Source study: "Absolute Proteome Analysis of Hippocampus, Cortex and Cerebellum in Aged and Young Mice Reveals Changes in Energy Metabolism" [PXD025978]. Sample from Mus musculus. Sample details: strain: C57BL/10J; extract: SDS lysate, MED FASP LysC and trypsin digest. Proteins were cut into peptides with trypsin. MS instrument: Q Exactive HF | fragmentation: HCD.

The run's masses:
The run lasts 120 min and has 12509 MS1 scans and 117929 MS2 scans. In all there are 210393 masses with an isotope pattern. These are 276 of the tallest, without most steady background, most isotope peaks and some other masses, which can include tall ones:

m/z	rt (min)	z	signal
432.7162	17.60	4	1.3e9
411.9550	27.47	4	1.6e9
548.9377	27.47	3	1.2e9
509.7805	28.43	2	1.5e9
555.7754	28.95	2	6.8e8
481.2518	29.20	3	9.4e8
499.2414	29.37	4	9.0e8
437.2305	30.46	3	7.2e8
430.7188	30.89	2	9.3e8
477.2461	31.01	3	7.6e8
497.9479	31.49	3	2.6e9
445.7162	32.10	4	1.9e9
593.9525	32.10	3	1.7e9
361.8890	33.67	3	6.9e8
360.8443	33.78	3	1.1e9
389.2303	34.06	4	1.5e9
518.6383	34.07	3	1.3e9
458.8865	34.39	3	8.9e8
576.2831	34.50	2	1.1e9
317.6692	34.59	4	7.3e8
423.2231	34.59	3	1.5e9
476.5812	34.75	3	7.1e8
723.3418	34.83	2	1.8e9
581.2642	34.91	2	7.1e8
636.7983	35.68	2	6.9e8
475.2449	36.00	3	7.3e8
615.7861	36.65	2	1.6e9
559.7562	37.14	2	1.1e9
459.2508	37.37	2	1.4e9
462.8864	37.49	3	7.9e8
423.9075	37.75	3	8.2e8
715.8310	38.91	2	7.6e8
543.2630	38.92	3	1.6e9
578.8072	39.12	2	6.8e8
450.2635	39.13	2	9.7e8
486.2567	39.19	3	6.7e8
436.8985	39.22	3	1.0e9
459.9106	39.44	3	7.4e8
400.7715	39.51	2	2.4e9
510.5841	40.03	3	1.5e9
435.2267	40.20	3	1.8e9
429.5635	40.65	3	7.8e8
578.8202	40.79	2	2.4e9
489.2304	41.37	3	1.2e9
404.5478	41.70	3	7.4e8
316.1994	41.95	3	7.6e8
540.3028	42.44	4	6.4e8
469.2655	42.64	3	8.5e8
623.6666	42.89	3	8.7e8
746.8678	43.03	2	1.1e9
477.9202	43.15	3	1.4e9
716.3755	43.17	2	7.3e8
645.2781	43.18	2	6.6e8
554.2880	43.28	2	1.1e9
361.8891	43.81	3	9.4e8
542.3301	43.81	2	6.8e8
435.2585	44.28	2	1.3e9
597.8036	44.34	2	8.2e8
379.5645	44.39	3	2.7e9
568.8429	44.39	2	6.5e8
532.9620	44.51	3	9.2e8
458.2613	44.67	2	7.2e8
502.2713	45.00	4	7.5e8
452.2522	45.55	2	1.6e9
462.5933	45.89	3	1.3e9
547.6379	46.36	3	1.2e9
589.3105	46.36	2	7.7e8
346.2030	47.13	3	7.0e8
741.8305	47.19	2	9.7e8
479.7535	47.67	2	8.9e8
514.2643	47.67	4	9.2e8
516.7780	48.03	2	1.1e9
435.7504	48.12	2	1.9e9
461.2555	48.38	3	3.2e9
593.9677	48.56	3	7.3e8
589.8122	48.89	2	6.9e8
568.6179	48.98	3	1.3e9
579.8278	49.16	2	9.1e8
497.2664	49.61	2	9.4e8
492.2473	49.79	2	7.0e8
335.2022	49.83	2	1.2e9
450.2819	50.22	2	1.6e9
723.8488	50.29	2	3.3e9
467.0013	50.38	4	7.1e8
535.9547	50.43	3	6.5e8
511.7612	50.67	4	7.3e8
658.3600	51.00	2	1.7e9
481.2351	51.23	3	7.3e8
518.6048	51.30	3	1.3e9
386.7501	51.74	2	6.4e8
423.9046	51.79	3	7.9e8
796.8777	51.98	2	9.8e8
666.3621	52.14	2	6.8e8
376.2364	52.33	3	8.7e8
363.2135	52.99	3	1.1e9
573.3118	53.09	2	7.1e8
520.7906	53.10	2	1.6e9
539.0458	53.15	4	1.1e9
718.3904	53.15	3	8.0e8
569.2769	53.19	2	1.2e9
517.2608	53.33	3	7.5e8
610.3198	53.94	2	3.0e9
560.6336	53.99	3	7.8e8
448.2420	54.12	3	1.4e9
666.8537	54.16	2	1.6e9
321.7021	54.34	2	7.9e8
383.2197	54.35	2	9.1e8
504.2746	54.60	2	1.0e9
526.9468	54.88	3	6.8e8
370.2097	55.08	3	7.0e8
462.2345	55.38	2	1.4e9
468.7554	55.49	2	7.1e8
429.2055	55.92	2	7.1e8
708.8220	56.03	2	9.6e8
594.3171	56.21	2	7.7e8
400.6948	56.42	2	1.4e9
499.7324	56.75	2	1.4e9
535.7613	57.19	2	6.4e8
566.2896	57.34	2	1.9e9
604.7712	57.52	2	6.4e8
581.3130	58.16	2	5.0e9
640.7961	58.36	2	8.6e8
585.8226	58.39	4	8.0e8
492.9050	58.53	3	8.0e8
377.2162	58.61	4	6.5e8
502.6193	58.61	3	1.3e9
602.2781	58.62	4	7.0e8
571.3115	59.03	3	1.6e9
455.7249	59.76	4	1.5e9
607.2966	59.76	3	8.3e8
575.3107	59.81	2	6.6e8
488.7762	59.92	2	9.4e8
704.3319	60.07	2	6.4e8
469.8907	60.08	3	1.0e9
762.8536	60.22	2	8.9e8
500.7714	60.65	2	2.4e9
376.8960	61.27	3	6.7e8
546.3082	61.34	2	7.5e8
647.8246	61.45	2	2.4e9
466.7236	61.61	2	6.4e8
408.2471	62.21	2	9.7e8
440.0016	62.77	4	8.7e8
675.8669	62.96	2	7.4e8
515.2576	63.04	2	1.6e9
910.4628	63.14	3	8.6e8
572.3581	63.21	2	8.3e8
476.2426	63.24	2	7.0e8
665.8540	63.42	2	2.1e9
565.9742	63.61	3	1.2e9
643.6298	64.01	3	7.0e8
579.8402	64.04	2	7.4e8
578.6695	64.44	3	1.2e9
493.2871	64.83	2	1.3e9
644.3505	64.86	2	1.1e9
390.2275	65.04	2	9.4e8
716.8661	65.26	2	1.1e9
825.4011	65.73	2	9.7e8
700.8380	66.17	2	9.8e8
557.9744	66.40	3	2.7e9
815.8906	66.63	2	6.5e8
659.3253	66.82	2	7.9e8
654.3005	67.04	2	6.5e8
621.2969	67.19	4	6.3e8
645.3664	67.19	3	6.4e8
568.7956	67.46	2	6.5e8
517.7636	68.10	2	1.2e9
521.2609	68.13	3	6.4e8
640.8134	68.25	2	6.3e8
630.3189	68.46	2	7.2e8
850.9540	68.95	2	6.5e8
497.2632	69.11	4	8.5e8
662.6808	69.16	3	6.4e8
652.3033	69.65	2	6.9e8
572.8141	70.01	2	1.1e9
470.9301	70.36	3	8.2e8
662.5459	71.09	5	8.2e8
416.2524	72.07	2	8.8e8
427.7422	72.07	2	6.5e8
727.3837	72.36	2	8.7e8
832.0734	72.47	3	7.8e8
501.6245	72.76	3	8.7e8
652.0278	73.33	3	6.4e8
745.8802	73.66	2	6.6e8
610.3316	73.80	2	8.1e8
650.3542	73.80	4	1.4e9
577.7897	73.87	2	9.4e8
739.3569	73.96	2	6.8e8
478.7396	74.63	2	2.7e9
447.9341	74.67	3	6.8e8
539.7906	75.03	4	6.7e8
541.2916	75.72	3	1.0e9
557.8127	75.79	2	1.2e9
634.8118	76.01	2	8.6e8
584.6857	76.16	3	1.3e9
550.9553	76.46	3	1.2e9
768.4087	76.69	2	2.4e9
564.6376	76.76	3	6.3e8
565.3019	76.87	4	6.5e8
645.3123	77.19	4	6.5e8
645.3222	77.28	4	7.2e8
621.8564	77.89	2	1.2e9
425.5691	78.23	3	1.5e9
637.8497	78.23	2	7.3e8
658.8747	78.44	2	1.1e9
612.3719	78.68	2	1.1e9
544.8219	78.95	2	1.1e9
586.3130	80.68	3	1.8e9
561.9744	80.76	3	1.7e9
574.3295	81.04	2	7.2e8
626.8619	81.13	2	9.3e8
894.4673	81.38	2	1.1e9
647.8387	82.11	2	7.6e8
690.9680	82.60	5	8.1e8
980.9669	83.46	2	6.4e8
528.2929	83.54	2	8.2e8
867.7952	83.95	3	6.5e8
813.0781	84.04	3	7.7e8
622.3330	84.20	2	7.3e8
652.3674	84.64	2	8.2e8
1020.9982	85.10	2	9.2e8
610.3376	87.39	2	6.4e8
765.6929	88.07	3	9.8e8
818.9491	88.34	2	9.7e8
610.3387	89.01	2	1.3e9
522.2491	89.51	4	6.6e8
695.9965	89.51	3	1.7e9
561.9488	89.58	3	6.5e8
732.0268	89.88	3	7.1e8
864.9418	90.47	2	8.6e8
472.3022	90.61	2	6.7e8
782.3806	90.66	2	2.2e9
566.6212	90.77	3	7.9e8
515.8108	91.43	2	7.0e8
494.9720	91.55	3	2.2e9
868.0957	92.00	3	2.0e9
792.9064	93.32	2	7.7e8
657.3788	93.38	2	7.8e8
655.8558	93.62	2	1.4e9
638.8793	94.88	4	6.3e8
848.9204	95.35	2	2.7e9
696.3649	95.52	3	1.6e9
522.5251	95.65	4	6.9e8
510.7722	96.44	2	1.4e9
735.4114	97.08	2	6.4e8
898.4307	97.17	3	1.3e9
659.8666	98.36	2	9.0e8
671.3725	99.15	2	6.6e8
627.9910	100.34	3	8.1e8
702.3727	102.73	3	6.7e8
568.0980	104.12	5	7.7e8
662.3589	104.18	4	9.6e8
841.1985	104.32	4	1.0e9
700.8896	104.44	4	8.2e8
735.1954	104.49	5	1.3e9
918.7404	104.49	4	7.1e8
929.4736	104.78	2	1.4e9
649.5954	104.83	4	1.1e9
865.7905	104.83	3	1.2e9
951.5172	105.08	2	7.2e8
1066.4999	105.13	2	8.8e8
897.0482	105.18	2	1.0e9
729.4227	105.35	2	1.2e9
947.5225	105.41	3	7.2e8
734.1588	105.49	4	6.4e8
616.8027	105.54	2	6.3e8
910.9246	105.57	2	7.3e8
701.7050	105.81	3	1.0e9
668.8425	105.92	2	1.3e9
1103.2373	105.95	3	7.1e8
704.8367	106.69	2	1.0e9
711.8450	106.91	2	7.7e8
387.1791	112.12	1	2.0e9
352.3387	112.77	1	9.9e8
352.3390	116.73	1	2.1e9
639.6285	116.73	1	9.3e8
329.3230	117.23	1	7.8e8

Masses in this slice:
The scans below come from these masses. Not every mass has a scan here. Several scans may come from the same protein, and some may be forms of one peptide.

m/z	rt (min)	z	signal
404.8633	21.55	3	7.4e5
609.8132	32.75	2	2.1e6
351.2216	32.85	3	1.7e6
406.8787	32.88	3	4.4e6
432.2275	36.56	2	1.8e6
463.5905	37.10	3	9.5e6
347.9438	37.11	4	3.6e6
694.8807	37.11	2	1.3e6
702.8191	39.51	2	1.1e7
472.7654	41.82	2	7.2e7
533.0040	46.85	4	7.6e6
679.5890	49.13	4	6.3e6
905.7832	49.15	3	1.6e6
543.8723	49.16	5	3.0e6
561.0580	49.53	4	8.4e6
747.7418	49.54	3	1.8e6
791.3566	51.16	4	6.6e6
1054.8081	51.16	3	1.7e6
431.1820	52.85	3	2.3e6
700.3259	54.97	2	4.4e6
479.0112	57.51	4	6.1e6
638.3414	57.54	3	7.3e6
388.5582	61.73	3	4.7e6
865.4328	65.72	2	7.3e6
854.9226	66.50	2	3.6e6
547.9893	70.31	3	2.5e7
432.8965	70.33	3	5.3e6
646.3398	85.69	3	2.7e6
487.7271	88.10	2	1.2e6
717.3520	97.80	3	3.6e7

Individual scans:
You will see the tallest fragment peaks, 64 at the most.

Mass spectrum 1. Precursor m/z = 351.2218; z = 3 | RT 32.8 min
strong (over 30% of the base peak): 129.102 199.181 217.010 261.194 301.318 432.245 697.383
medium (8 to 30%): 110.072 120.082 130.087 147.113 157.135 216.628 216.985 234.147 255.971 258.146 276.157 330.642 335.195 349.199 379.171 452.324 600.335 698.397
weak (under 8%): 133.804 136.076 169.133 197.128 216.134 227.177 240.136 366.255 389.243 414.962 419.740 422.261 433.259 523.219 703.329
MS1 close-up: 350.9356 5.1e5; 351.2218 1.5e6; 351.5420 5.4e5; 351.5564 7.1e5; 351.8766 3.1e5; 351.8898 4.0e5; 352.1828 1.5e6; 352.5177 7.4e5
Explained peaks: 129.102 is y1-H2O | 130.087 is y1-NH3 | 147.113 is y1 | 169.133 is b3-H2O++ | 199.181 is a2 | 216.134 is y2-H2O | 216.628 is y4++ | 227.177 is b2 | 234.147 is y2 | 335.195 is y3 | 349.199 is y7++ | 432.245 is y4 | 452.324 is b4 | 600.335 is y6 | 697.383 is y7
Putative peptide: LIKPPAPTSK, probability 99%
Source protein: E3 ubiquitin-protein ligase UBR4 (Ubr4, A2AN08)

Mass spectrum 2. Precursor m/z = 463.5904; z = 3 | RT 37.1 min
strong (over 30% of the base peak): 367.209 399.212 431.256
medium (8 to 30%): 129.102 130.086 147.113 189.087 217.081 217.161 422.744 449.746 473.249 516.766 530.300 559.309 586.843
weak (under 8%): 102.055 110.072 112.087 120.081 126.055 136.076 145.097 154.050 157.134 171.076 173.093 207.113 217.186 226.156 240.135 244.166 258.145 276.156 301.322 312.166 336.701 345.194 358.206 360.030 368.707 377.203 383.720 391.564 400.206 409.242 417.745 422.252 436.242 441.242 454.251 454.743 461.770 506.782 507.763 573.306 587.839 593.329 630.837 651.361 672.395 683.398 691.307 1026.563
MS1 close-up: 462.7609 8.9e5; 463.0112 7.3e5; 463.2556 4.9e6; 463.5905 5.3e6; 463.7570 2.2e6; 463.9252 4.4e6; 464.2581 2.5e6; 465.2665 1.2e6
Explained peaks: 102.055 is Imm-E | 110.072 is Imm-H | 112.087 is Imm-R-NH3 | 129.102 is y1-H2O | 130.086 is y1-NH3 | 136.076 is Imm-Y | 147.113 is y1 | 189.087 is a2 | 217.081 is b2 | 258.145 is y2-H2O | 276.156 is y2 | 312.166 is b5++ | 368.707 is b6++ | 377.203 is y3 | 383.720 is y6++ | 391.564 is y9+++ | 461.770 is y7++ | 506.782 is b8++ | 530.300 is y8++ | 586.843 is y9++ | 651.361 is y10++
Putative peptide: SELHRLYLTEK, probability 99%
Source protein: E3 ubiquitin-protein ligase UBR4 (Ubr4, A2AN08)

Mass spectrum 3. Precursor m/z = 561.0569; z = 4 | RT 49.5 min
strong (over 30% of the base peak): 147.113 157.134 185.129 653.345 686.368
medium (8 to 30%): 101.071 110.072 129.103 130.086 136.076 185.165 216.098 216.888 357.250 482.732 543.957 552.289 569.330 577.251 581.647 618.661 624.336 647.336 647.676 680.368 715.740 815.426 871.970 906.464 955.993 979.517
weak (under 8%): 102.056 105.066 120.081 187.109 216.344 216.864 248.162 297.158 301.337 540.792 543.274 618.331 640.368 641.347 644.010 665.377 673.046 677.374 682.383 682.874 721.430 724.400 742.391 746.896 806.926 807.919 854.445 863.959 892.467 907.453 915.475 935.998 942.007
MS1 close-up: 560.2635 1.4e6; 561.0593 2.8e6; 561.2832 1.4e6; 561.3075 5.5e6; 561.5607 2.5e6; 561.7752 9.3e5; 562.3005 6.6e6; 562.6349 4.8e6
Explained peaks: 101.071 is Imm-Q | 102.056 is Imm-E | 110.072 is Imm-H | 129.103 is y1-H2O | 130.086 is y1-NH3 | 136.076 is Imm-Y | 147.113 is y1 | 157.134 is a2 | 185.129 is b2 | 187.109 is int(VS) | 216.098 is int(SQ) | 543.957 is y14+++ | 581.647 is y15+++ | 624.336 is y16+++ | 653.345 is y17+++ | 686.368 is y18+++ | 746.896 is y13++ | 815.426 is y14++ | 871.970 is y15++ | 935.998 is y16++ | 979.517 is y17++
Putative peptide: ALVSQLHERAQYVRLGGSEK, probability 90%
Source protein: Methylcrotonoyl-CoA carboxylase beta chain, mitochondrial (Mccc2, Q3ULD5)

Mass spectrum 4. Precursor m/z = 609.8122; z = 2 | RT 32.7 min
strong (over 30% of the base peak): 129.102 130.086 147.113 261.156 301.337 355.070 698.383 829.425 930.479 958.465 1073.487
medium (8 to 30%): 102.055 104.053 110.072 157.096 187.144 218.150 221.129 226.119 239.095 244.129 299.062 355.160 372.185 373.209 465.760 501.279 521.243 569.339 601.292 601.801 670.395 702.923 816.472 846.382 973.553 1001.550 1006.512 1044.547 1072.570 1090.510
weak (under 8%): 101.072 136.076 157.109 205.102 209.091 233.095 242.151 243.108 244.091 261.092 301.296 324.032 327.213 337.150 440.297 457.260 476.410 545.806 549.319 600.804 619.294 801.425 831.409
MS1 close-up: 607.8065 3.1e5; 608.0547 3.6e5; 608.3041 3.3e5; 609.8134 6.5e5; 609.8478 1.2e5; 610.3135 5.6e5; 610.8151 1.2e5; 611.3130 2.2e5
Explained peaks: 102.055 is Imm-E | 104.053 is Imm-M | 129.102 is y1-H2O | 130.086 is y1-NH3 | 147.113 is y1 | 244.129 is y2-NH3 | 261.156 is y2 | 327.213 is b3 | 372.185 is y3-H2O | 440.297 is b4 | 521.243 is y4 | 569.339 is b5 | 600.804 is prec-H2O++ | 601.292 is prec-NH3++ | 698.383 is b6 | 801.425 is a7 | 829.425 is b7 | 958.465 is b8
Putative peptide: RVALEEMENK, probability 99%
Source protein: E3 ubiquitin-protein ligase UBR4 (Ubr4, A2AN08)

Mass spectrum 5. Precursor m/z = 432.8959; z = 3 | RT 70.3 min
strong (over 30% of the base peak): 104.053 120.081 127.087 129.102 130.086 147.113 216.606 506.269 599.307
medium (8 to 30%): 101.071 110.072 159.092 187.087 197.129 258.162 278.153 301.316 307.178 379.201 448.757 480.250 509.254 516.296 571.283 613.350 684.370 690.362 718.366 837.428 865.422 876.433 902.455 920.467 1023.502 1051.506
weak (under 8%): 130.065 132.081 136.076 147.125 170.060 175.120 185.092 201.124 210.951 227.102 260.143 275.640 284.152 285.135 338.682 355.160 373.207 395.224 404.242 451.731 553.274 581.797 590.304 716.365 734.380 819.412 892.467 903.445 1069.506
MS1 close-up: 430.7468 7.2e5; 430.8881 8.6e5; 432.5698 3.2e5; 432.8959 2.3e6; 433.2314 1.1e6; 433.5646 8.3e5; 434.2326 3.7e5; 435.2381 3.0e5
Explained peaks: 104.053 is Imm-M | 120.081 is Imm-F | 129.102 is y1-H2O | 130.086 is y1-NH3 | 147.113 is y1 | 159.092 is Imm-W | 258.162 is a2 | 260.143 is y2-H2O | 278.153 is y2 | 379.201 is y3 | 448.757 is y7++ | 480.250 is y4 | 506.269 is y8++ | 590.304 is y9-H2O++ | 599.307 is y9++
Putative peptide: VWDRFLTTMK, probability 99%
Source protein: E3 ubiquitin-protein ligase UBR4 (Ubr4, A2AN08)

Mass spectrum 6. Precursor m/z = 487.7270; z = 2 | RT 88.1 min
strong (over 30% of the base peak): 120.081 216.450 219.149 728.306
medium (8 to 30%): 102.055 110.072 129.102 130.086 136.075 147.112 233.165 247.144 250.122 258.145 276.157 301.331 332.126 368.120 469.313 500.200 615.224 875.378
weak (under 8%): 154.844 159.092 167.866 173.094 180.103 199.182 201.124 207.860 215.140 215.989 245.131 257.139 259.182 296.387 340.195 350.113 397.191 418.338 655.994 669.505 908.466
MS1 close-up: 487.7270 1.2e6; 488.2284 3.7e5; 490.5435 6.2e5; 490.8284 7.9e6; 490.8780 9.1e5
Explained peaks: 120.081 is Imm-F | 129.102 is y1-H2O | 130.086 is y1-NH3 | 147.112 is y1 | 219.149 is a2 | 247.144 is b2 | 250.122 is y2 | 332.126 is int(LDC) | 397.191 is y3 | 500.200 is y4 | 615.224 is y5 | 728.306 is y6 | 875.378 is y7
Putative peptide: VFLDCFCK, probability 99%
Source protein: E3 ubiquitin-protein ligase UBR4 (Ubr4, A2AN08)

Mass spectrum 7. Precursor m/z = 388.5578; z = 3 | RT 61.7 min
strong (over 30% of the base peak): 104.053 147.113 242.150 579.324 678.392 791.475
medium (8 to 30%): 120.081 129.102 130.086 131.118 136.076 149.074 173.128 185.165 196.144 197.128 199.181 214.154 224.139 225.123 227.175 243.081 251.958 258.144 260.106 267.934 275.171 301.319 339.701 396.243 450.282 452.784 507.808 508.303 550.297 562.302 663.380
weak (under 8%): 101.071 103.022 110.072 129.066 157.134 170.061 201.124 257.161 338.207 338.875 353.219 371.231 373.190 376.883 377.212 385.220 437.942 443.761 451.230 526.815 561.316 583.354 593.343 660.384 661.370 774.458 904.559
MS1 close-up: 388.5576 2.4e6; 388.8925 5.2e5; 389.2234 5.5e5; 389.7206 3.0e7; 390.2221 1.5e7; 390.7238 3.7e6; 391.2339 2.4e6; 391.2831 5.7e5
Explained peaks: 101.071 is Imm-Q | 104.053 is Imm-M | 120.081 is Imm-F | 129.102 is y1-H2O | 130.086 is y1-NH3 | 147.113 is y1 | 199.181 is int(IL-CO) | 214.154 is int(QI-CO) | 227.175 is int(IL) | 242.150 is int(QI) | 243.081 is b2-NH3 | 260.106 is b2 | 339.701 is y5++ | 373.190 is b3 | 385.220 is int(VER) | 396.243 is y6++ | 450.282 is y3 | 452.784 is y7++ | 507.808 is y8-H2O++ | 508.303 is y8-NH3++ | 561.316 is y4-H2O | 562.302 is y4-NH3 | 579.324 is y4 | 660.384 is y5-H2O | 661.370 is y5-NH3 | 678.392 is y5 | 791.475 is y6 | 904.559 is y7
Putative peptide: MQILVERFK, probability 99%
Source protein: E3 ubiquitin-protein ligase UBR4 (Ubr4, A2AN08)

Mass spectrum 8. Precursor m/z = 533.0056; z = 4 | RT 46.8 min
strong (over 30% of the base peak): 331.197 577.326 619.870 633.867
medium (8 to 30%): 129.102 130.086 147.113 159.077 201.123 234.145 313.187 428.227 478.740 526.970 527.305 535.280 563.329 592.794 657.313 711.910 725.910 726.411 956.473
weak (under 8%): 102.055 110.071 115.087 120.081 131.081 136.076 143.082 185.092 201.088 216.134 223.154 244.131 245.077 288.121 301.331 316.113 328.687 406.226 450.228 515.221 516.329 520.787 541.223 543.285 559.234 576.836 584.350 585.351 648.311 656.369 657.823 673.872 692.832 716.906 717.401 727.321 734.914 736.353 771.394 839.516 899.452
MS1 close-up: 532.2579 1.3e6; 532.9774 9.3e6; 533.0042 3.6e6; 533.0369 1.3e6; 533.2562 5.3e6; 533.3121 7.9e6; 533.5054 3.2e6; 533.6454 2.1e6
Explained peaks: 102.055 is Imm-E | 110.071 is Imm-H | 115.087 is a2 | 129.102 is y1-H2O | 130.086 is y1-NH3 | 143.082 is b2 | 147.113 is y1 | 216.134 is a3 | 244.131 is b3 | 288.121 is int(TGE) | 316.113 is int(GEE) | 328.687 is y5++ | 406.226 is y3 | 450.228 is y8++ | 478.740 is y9++ | 535.280 is y10++ | 541.223 is b6-H2O | 543.285 is y4 | 559.234 is b6 | 592.794 is y11++ | 648.311 is y12-H2O++ | 656.369 is y5 | 657.313 is y12++ | 692.832 is y13++ | 727.321 is b8-H2O | 736.353 is y14++ | 771.394 is y6 | 899.452 is y8 | 956.473 is y9
Putative peptide: AATGEEVSAEDLGGADLHCRK, probability 99%
Source protein: Methylcrotonoyl-CoA carboxylase beta chain, mitochondrial (Mccc2, Q3ULD5)

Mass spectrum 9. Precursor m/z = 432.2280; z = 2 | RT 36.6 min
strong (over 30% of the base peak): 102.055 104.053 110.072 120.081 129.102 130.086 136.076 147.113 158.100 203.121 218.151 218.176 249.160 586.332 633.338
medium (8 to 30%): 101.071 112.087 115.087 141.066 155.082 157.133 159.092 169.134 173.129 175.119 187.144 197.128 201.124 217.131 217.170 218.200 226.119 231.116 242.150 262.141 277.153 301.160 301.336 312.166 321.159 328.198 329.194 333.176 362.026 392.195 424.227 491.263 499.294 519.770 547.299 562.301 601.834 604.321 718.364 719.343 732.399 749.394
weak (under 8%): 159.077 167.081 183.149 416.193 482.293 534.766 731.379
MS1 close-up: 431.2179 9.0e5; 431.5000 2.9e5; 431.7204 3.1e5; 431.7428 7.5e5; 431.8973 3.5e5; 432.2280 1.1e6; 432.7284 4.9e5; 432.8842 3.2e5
Explained peaks: 104.053 is Imm-M | 129.102 is y1-H2O | 130.086 is y1-NH3 | 147.113 is y1 | 201.124 is y2-NH3 | 203.121 is a2 | 218.151 is y2 | 231.116 is b2 | 242.150 is int(VAA) | 321.159 is y3 | 392.195 is y4 | 491.263 is y5 | 562.301 is y6 | 633.338 is y7
Putative peptide: MVAAVACAK, probability 99%
Source protein: Methylcrotonoyl-CoA carboxylase beta chain, mitochondrial (Mccc2, Q3ULD5)

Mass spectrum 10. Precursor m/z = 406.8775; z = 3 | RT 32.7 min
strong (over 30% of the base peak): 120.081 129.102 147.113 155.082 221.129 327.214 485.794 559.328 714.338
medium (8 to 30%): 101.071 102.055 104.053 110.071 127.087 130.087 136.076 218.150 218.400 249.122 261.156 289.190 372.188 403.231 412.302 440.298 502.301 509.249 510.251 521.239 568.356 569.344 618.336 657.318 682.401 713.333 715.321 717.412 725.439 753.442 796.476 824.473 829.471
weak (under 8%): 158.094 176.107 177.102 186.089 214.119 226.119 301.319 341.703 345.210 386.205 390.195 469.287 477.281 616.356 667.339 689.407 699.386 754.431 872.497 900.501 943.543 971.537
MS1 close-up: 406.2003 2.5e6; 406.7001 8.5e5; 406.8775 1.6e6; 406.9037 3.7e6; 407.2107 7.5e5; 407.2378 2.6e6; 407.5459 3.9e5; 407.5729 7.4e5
The same neutral mass as scan 4, at another charge and at about the same time. Recurring here: scan 4's b3, b4, b5, y1, y2 and y4.
Explained peaks: 102.055 is Imm-E | 104.053 is Imm-M | 120.081 is b2-NH3++ | 129.102 is y1-H2O | 130.087 is y1-NH3 | 147.113 is y1 | 261.156 is y2 | 327.214 is b3 | 372.188 is y3-H2O | 390.195 is y3 | 412.302 is a4 | 440.298 is b4 | 521.239 is y4 | 569.344 is b5
Putative peptide: RVALEEMENK, probability 99%
Source protein: E3 ubiquitin-protein ligase UBR4 (Ubr4, A2AN08)

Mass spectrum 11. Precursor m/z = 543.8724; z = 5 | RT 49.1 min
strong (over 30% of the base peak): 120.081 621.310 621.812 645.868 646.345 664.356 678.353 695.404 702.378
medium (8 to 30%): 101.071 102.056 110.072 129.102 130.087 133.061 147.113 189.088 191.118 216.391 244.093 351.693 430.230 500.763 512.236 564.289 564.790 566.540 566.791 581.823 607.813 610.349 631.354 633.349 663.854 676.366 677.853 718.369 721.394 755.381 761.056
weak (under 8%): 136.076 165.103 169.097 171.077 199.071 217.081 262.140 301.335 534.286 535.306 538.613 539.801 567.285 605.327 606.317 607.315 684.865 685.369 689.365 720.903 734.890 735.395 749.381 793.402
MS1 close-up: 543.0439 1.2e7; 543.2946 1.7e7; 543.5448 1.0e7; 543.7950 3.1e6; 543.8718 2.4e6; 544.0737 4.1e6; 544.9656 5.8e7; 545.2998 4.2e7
Explained peaks: 101.071 is Imm-Q | 102.056 is a1 | 110.072 is Imm-H | 120.081 is Imm-F | 129.102 is y1-H2O | 130.087 is y1-NH3 | 147.113 is y1 | 189.088 is a2 | 199.071 is b2-H2O | 217.081 is b2 | 262.140 is y2 | 430.230 is y4 | 646.345 is y18+++ | 684.865 is y13++ | 685.369 is y13++ iso1 | 689.365 is y19+++ | 718.369 is y20+++ | 749.381 is y14++ | 761.056 is y21+++
Putative peptide: ESAFQSEPRVSESLVRHASTSPADK, probability 90%
Source protein: E3 ubiquitin-protein ligase UBR4 (Ubr4, A2AN08)

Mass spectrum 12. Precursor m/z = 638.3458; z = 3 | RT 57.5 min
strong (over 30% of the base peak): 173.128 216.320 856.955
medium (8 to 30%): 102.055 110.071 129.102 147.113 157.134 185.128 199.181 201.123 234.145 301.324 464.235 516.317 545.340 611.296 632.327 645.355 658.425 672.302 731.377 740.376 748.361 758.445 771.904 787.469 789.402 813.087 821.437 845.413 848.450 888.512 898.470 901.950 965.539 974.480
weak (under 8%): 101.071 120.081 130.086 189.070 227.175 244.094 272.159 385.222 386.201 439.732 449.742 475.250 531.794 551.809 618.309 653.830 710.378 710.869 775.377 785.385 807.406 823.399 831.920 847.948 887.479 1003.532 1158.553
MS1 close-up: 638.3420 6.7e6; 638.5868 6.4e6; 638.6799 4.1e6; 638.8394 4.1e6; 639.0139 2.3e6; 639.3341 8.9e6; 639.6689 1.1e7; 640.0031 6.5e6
Explained peaks: 102.055 is Imm-E | 110.071 is Imm-H | 120.081 is Imm-F | 129.102 is y1-H2O | 130.086 is y1-NH3 | 147.113 is y1 | 173.128 is a2 | 201.123 is b2 | 234.145 is y2 | 272.159 is b3 | 464.235 is y4 | 611.296 is y5 | 748.361 is y6 | 771.904 is y13++ | 821.437 is y14++ | 847.948 is y15-H2O++ | 848.450 is y15-NH3++ | 856.955 is y15++
Putative peptide: SIAVTRPNNLVHFTESK, probability 99%
Source protein: E3 ubiquitin-protein ligase UBR4 (Ubr4, A2AN08)
Likely interfering peptide: IATNQLRHQLEDQDTEIERLK [z=4] - 185.128 is b2 | 545.340 is y4 | 658.425 is y5 | 787.469 is y6 | 888.512 is y7

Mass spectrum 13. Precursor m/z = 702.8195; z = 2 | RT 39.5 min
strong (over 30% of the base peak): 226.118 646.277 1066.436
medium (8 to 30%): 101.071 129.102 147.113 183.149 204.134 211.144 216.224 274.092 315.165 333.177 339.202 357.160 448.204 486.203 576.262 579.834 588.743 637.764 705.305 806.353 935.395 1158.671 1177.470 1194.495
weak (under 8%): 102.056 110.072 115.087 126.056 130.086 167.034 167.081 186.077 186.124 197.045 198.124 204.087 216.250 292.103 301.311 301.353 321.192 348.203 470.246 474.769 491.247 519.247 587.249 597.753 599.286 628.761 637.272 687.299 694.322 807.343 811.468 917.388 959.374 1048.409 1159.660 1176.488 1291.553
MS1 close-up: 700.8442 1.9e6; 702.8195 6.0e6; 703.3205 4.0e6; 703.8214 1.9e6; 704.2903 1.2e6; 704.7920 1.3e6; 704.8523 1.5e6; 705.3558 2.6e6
Explained peaks: 101.071 is Imm-Q | 102.056 is Imm-E | 129.102 is y1-H2O | 130.086 is y1-NH3 | 147.113 is y1 | 183.149 is a2 | 186.124 is y2-H2O | 198.124 is int(PQ-CO) | 204.134 is y2 | 211.144 is b2 | 226.118 is int(PQ) | 315.165 is y3-H2O | 321.192 is b3-H2O | 333.177 is y3 | 339.202 is b3 | 357.160 is int(PQM) | 448.204 is y4 | 470.246 is b4 | 486.203 is int(PQME) | 576.262 is y6 | 587.249 is int(PQMET) | 588.743 is y11-H2O++ | 597.753 is y11++ | 599.286 is b5 | 637.272 is y12-H2O++ | 637.764 is y12-NH3++ | 646.277 is y12++ | 687.299 is y7-H2O | 705.305 is y7 | 806.353 is y8 | 917.388 is y9-H2O | 935.395 is y9 | 1066.436 is y10 | 1176.488 is y11-H2O | 1177.470 is y11-NH3 | 1194.495 is y11 | 1291.553 is y12
Putative peptide: LPQMETEGADEGK, probability 99%
Source protein: E3 ubiquitin-protein ligase UBR4 (Ubr4, A2AN08)

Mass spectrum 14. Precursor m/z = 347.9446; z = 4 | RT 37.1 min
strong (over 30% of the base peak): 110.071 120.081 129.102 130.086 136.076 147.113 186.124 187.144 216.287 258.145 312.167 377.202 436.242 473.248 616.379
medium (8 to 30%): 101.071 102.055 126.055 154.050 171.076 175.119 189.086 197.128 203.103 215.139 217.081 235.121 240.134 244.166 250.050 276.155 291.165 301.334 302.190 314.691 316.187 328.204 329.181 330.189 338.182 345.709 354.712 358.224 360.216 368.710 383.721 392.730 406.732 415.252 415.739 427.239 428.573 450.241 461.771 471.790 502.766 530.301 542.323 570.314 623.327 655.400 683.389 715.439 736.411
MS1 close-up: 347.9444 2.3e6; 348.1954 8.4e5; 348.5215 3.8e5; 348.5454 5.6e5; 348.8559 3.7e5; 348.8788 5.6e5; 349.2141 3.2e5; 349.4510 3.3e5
Same neutral mass as scan 2, at another charge and at about the same time. Recurring here: scan 2's b5++, b6++, y1, y2, y3, y6++, y7++ and y8++.
Explained peaks: 102.055 is Imm-E | 110.071 is Imm-H | 129.102 is y1-H2O | 130.086 is y1-NH3 | 136.076 is Imm-Y | 147.113 is y1 | 189.086 is a2 | 217.081 is b2 | 258.145 is y2-H2O | 276.155 is y2 | 312.167 is b5++ | 368.710 is b6++ | 377.202 is y3 | 383.721 is y6++ | 450.241 is b7++ | 461.771 is y7++ | 530.301 is y8++ | 570.314 is int(HRLY) | 623.327 is b5 | 736.411 is b6
Putative peptide: SELHRLYLTEK, probability 99%
Source protein: E3 ubiquitin-protein ligase UBR4 (Ubr4, A2AN08)

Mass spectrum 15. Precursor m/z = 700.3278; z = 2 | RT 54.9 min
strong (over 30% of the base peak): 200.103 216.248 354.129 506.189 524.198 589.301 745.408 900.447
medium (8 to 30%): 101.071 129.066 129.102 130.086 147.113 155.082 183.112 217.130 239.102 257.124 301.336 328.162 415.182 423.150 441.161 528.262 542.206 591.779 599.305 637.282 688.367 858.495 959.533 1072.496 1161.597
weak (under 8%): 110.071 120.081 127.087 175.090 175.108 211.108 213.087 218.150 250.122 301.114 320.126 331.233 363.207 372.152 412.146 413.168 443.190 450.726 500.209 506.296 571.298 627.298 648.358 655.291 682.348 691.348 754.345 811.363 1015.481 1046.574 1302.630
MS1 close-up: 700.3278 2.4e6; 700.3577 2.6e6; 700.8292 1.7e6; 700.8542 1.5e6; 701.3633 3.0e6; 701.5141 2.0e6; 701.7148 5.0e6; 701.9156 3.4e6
Explained peaks: 101.071 is a2 | 129.066 is b2 | 129.102 is y1-H2O | 130.086 is y1-NH3 | 147.113 is y1 | 200.103 is b3 | 257.124 is int(GAQ) | 301.114 is int(QGD) | 328.162 is b4 | 363.207 is y3 | 372.152 is int(AQGD) | 450.726 is y8++ | 500.209 is b6 | 571.298 is y5-H2O | 589.301 is y5 | 591.779 is y11-H2O++ | 627.298 is y12-H2O++ | 688.367 is y6 | 811.363 is b9 | 900.447 is y8 | 1015.481 is y9 | 1072.496 is y10
Putative peptide: AGAQGDPDVPECLK, probability 99%
Source protein: E3 ubiquitin-protein ligase UBR4 (Ubr4, A2AN08)

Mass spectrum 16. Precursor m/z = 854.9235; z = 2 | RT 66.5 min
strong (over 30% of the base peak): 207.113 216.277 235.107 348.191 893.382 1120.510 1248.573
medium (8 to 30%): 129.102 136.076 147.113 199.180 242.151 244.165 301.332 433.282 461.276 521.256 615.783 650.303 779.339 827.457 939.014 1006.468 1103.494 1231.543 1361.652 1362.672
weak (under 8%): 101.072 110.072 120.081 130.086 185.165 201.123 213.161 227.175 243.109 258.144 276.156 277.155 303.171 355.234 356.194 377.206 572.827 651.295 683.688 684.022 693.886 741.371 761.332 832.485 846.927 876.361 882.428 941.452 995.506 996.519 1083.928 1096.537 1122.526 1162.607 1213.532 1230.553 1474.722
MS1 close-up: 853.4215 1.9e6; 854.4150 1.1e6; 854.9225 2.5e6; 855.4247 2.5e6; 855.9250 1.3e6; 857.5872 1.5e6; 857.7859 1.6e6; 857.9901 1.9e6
Explained peaks: 101.072 is Imm-Q | 129.102 is y1-H2O | 130.086 is y1-NH3 | 136.076 is Imm-Y | 147.113 is y1 | 199.180 is int(LL-CO) | 207.113 is a2 | 227.175 is int(LL) | 235.107 is b2 | 242.151 is int(LQ) | 243.109 is int(QN) | 258.144 is y2-H2O | 276.156 is y2 | 277.155 is int(YL) | 348.191 is b3 | 355.234 is int(LLQ) | 356.194 is int(LQN) | 377.206 is y3 | 433.282 is a4 | 461.276 is b4 | 521.256 is y5 | 615.783 is y11-H2O++ | 650.303 is y6 | 761.332 is y7-H2O | 779.339 is y7 | 876.361 is y8-NH3 | 893.382 is y8 | 1006.468 is y9 | 1103.494 is y10-NH3 | 1120.510 is y10 | 1230.553 is y11-H2O | 1231.543 is y11-NH3 | 1248.573 is y11 | 1361.652 is y12 | 1474.722 is y13
Putative peptide: AYLLQNLNEEGSTEK, probability 99%
Source protein: E3 ubiquitin-protein ligase UBR4 (Ubr4, A2AN08)

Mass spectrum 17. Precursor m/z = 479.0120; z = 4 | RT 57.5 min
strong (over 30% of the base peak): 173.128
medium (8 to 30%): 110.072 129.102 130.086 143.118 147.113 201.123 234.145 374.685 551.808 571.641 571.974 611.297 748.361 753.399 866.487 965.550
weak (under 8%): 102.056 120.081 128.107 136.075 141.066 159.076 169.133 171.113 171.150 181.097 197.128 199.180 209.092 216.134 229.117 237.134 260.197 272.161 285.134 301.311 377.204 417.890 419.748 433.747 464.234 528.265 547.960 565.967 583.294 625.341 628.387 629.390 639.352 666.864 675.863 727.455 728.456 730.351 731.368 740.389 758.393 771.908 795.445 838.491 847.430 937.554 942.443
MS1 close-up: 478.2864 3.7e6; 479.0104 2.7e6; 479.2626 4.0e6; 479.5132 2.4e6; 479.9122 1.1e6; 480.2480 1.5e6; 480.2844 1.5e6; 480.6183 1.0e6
The same neutral mass as scan 12, at another charge and at about the same time. Shared peaks include scan 12's b2, b3, y1, y2, y4, y5, y6 and y13++.
Explained peaks: 102.056 is Imm-E | 110.072 is Imm-H | 120.081 is Imm-F | 129.102 is y1-H2O | 130.086 is y1-NH3 | 143.118 is int(AV-CO) | 147.113 is y1 | 171.113 is int(AV) | 173.128 is a2 | 201.123 is b2 | 216.134 is y2-H2O | 234.145 is y2 | 237.134 is int(VH) | 272.161 is b3 | 285.134 is int(HF) | 374.685 is y6++ | 464.234 is y4 | 547.960 is y14+++ | 571.641 is y15+++ | 571.974 is y15+++ iso1 | 611.297 is y5 | 730.351 is y6-H2O | 748.361 is y6 | 771.908 is y13++ | 847.430 is y7
Putative peptide: SIAVTRPNNLVHFTESK, probability 99%
Source protein: E3 ubiquitin-protein ligase UBR4 (Ubr4, A2AN08)

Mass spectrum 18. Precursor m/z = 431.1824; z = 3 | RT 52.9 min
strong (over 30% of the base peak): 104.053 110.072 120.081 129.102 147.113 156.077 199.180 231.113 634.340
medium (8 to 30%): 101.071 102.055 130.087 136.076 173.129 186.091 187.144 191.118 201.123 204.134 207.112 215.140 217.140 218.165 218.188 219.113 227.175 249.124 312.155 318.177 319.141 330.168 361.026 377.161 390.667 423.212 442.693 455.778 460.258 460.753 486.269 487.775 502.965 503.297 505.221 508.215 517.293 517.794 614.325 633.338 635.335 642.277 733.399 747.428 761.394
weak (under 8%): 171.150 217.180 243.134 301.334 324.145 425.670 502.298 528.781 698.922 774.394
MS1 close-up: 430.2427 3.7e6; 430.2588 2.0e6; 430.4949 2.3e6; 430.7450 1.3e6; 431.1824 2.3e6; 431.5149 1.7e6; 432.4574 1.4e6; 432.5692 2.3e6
Explained peaks: 101.071 is Imm-Q | 102.055 is a1 | 104.053 is Imm-M | 110.072 is Imm-H | 120.081 is Imm-F | 136.076 is Imm-Y | 156.077 is y1 | 249.124 is a2 | 319.141 is y2 | 377.161 is y5-NH3++ | 442.693 is y6++ | 505.221 is y3 | 508.215 is y7++ | 642.277 is y4
Putative peptide: EFMNQHWYH, probability 90%
Source protein: E3 ubiquitin-protein ligase UBR4 (Ubr4, A2AN08)

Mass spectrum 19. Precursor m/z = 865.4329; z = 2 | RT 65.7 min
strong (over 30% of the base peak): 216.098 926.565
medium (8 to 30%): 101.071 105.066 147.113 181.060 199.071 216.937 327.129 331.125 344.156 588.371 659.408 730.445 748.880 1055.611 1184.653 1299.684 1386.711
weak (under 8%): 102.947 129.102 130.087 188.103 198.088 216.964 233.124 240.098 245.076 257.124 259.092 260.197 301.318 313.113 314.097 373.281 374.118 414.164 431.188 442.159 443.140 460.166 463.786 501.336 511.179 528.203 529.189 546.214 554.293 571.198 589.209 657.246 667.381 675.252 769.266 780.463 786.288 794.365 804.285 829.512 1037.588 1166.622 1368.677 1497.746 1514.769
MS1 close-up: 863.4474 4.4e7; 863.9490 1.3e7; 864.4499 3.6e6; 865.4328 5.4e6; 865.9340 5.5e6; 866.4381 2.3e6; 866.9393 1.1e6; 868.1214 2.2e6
Explained peaks: 101.071 is Imm-Q | 129.102 is y1-H2O | 130.087 is y1-NH3 | 147.113 is y1 | 188.103 is a2 | 198.088 is b2-H2O | 199.071 is b2-NH3 | 216.098 is b2 | 245.076 is int(DE) | 257.124 is int(QQ) | 259.092 is int(EE) | 260.197 is y2 | 313.113 is int(QSD-H2O) | 327.129 is b3-NH3 | 331.125 is int(QSD) | 344.156 is b3 | 373.281 is y3 | 374.118 is int(DEE) | 414.164 is b4-NH3 | 431.188 is b4 | 460.166 is int(QSDE) | 463.786 is y9++ | 501.336 is y4 | 528.203 is b5-H2O | 529.189 is b5-NH3 | 546.214 is b5 | 554.293 is int(PVAASQ) | 588.371 is y5 | 657.246 is b6-H2O | 659.408 is y6 | 675.252 is b6 | 730.445 is y7 | 748.880 is y14-H2O++ | 786.288 is b7-H2O | 829.512 is y8 | 926.565 is y9 | 1037.588 is y10-H2O | 1055.611 is y10 | 1184.653 is y11 | 1299.684 is y12 | 1386.711 is y13 | 1497.746 is y14-NH3 | 1514.769 is y14
Putative peptide: SQQSDEEPVAASQLLK, probability 99%
Source protein: E3 ubiquitin-protein ligase UBR4 (Ubr4, A2AN08)

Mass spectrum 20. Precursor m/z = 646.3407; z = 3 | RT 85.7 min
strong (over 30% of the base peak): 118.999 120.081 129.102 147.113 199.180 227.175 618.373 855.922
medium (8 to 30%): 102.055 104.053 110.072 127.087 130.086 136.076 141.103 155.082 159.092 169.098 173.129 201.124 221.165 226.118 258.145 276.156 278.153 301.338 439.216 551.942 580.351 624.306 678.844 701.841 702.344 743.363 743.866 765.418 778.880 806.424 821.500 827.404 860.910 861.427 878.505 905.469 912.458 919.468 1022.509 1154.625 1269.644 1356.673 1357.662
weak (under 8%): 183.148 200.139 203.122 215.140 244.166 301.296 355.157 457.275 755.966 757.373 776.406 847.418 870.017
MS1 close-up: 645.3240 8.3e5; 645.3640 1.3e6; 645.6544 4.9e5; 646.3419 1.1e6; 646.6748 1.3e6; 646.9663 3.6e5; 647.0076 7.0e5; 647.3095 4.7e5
Explained peaks: 102.055 is Imm-E | 120.081 is Imm-F | 127.087 is int(GP-CO) | 129.102 is y1-H2O | 130.086 is y1-NH3 | 136.076 is Imm-Y | 141.103 is int(PA-CO) | 147.113 is y1 | 155.082 is int(GP) | 169.098 is int(PA) | 199.180 is a2 | 226.118 is int(GPA) | 227.175 is b2 | 258.145 is y2-H2O | 276.156 is y2 | 439.216 is y3 | 551.942 is y14+++ | 678.844 is y11++ | 743.363 is y12++ | 743.866 is y12++ iso1 | 765.418 is y6 | 778.880 is y13++ | 827.404 is y14++ | 847.418 is y15-NH3++ | 855.922 is y15++ | 878.505 is y7 | 912.458 is y16++ | 1154.625 is y9 | 1269.644 is y10 | 1356.673 is y11
Putative peptide: ILGPAESDEFLARVYEK, probability 99%
Source protein: E3 ubiquitin-protein ligase UBR4 (Ubr4, A2AN08)

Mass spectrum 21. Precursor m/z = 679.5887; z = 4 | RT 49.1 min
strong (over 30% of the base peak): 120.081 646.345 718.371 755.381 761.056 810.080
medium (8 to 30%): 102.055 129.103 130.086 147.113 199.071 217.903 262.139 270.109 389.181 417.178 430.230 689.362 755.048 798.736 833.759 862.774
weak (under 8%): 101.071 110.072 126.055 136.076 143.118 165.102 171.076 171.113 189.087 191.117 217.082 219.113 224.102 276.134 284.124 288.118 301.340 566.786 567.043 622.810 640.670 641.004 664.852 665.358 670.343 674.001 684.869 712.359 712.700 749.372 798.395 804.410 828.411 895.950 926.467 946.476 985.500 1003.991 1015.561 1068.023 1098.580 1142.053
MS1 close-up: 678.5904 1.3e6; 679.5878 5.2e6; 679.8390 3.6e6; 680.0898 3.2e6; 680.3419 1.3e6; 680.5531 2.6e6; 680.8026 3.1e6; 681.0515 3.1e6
Same neutral mass as scan 11, in a different charge state and at about the same time. Recurring here: scan 11's y1, y2, y4, y13++, y18+++, y19+++, y20+++ and y21+++.
Explained peaks: 101.071 is Imm-Q | 102.055 is a1 | 110.072 is Imm-H | 120.081 is Imm-F | 129.103 is y1-H2O | 130.086 is y1-NH3 | 147.113 is y1 | 189.087 is a2 | 191.117 is int(AF-CO) | 199.071 is b2-H2O | 217.082 is b2 | 219.113 is int(AF) | 262.139 is y2 | 270.109 is b3-H2O | 276.134 is int(FQ) | 284.124 is int(PAD) | 288.118 is b3 | 417.178 is b4-H2O | 430.230 is y4 | 646.345 is y18+++ | 684.869 is y13++ | 689.362 is y19+++ | 718.371 is y20+++ | 761.056 is y21+++ | 810.080 is y22+++ | 833.759 is y23+++ | 862.774 is y24+++
Putative peptide: ESAFQSEPRVSESLVRHASTSPADK, probability 99%
Source protein: E3 ubiquitin-protein ligase UBR4 (Ubr4, A2AN08)

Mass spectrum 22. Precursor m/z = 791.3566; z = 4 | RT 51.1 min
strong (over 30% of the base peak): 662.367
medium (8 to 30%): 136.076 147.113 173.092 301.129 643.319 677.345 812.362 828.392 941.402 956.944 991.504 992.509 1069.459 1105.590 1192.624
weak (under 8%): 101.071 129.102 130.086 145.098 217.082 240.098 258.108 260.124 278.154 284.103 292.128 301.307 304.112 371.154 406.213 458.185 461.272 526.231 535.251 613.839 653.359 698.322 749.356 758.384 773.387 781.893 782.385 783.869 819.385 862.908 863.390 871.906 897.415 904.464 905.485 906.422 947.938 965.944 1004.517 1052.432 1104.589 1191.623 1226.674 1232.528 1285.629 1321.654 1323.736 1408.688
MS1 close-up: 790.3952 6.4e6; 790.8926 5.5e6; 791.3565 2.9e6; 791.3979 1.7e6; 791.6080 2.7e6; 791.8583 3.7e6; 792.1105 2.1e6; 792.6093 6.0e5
Explained peaks: 101.071 is Imm-Q | 129.102 is y1-H2O | 130.086 is y1-NH3 | 136.076 is Imm-Y | 147.113 is y1 | 278.154 is y2 | 301.129 is b2 | 371.154 is int(PDSA) | 406.213 is y3 | 458.185 is int(PDSAS) | 526.231 is y8-H2O++ | 535.251 is y4 | 643.319 is b12++ | 698.322 is y5 | 749.356 is b14++ | 783.869 is b15-H2O++ | 812.362 is y6 | 819.385 is b16-H2O++ | 828.392 is b16++ | 862.908 is b17-H2O++ | 863.390 is b17-NH3++ | 871.906 is b17++ | 897.415 is y24+++ | 906.422 is b18-H2O++ | 941.402 is y7 | 956.944 is b19-H2O++ | 965.944 is b19++ | 1052.432 is y8-NH3 | 1069.459 is y8 | 1232.528 is y9 | 1285.629 is b12
Putative peptide: YHGDSVARLGTQPDSASSTYQENYEQMK, probability 99%
Source protein: Methylcrotonoyl-CoA carboxylase beta chain, mitochondrial (Mccc2, Q3ULD5)

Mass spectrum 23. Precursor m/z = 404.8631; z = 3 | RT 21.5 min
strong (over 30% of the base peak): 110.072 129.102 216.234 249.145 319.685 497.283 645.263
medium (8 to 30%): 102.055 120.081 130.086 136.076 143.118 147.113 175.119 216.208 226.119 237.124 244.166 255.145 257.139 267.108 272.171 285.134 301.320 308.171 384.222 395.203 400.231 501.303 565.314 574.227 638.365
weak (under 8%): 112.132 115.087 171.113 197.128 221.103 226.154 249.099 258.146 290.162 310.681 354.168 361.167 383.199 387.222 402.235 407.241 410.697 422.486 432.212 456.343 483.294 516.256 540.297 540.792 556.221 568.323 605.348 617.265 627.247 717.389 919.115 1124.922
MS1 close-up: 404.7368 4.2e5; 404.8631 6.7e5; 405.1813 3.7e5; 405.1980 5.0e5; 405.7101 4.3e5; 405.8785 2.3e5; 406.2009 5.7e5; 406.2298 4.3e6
Explained peaks: 110.072 is Imm-H | 120.081 is Imm-F | 175.119 is y1 | 249.145 is y4++ | 255.145 is y2-NH3 | 257.139 is a2 | 272.171 is y2 | 285.134 is b2 | 400.231 is y3 | 497.283 is y4 | 556.221 is b5-H2O | 568.323 is y5 | 574.227 is b5 | 617.265 is a6 | 627.247 is b6-H2O | 645.263 is b6
Putative peptide: HFSSDAAPQPR, probability 99%
Source protein: E3 ubiquitin-protein ligase UBR4 (Ubr4, A2AN08)

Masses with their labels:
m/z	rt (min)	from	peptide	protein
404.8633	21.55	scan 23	HFSSDAAPQPR	Ubr4
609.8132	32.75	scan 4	RVALEEMENK	Ubr4
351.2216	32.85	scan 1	LIKPPAPTSK	Ubr4
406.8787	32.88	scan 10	RVALEEMENK	Ubr4
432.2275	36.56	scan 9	MVAAVACAK	Mccc2
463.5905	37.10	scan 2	SELHRLYLTEK	Ubr4
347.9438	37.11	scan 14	SELHRLYLTEK	Ubr4
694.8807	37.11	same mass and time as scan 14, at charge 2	SELHRLYLTEK	Ubr4
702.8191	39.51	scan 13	LPQMETEGADEGK	Ubr4
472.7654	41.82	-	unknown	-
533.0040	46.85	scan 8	AATGEEVSAEDLGGADLHCRK	Mccc2
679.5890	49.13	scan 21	ESAFQSEPRVSESLVRHASTSPADK	Ubr4
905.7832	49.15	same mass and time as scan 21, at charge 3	ESAFQSEPRVSESLVRHASTSPADK	Ubr4
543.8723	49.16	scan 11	ESAFQSEPRVSESLVRHASTSPADK	Ubr4
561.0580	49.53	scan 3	ALVSQLHERAQYVRLGGSEK	Mccc2
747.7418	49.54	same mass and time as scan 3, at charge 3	ALVSQLHERAQYVRLGGSEK	Mccc2
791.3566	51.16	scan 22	YHGDSVARLGTQPDSASSTYQENYEQMK	Mccc2
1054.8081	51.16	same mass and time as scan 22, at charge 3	YHGDSVARLGTQPDSASSTYQENYEQMK	Mccc2
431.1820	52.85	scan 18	EFMNQHWYH	Ubr4
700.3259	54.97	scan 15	AGAQGDPDVPECLK	Ubr4
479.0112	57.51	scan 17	SIAVTRPNNLVHFTESK	Ubr4
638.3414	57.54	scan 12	SIAVTRPNNLVHFTESK	Ubr4
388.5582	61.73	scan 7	MQILVERFK	Ubr4
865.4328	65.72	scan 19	SQQSDEEPVAASQLLK	Ubr4
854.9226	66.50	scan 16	AYLLQNLNEEGSTEK	Ubr4
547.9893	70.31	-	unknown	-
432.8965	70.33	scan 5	VWDRFLTTMK	Ubr4
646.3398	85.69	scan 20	ILGPAESDEFLARVYEK	Ubr4
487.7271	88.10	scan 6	VFLDCFCK	Ubr4
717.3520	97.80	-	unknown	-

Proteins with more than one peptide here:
- Scans 1, 2, 4, 5, 6, 7, 10, 11, 12, 13, 14, 15, 16, 17, 18, 19, 20, 21 and 23: 15 peptides of E3 ubiquitin-protein ligase UBR4 (Ubr4, A2AN08). These scans cover residues 768-791, 921-931, 1174-1188, 1336-1352, 1669-1677, 1741-1765, 2577-2606, 3108-3123, 4020-4029, 4087-4097, 4628-4636, 4654-4661 and 4858-4867 of its 5180 residues.
- Scans 3, 8, 9 and 22: 4 peptides of Methylcrotonoyl-CoA carboxylase beta chain, mitochondrial (Mccc2, Q3ULD5). These scans cover residues 23-70, 249-269 and 425-433 of its 563 residues.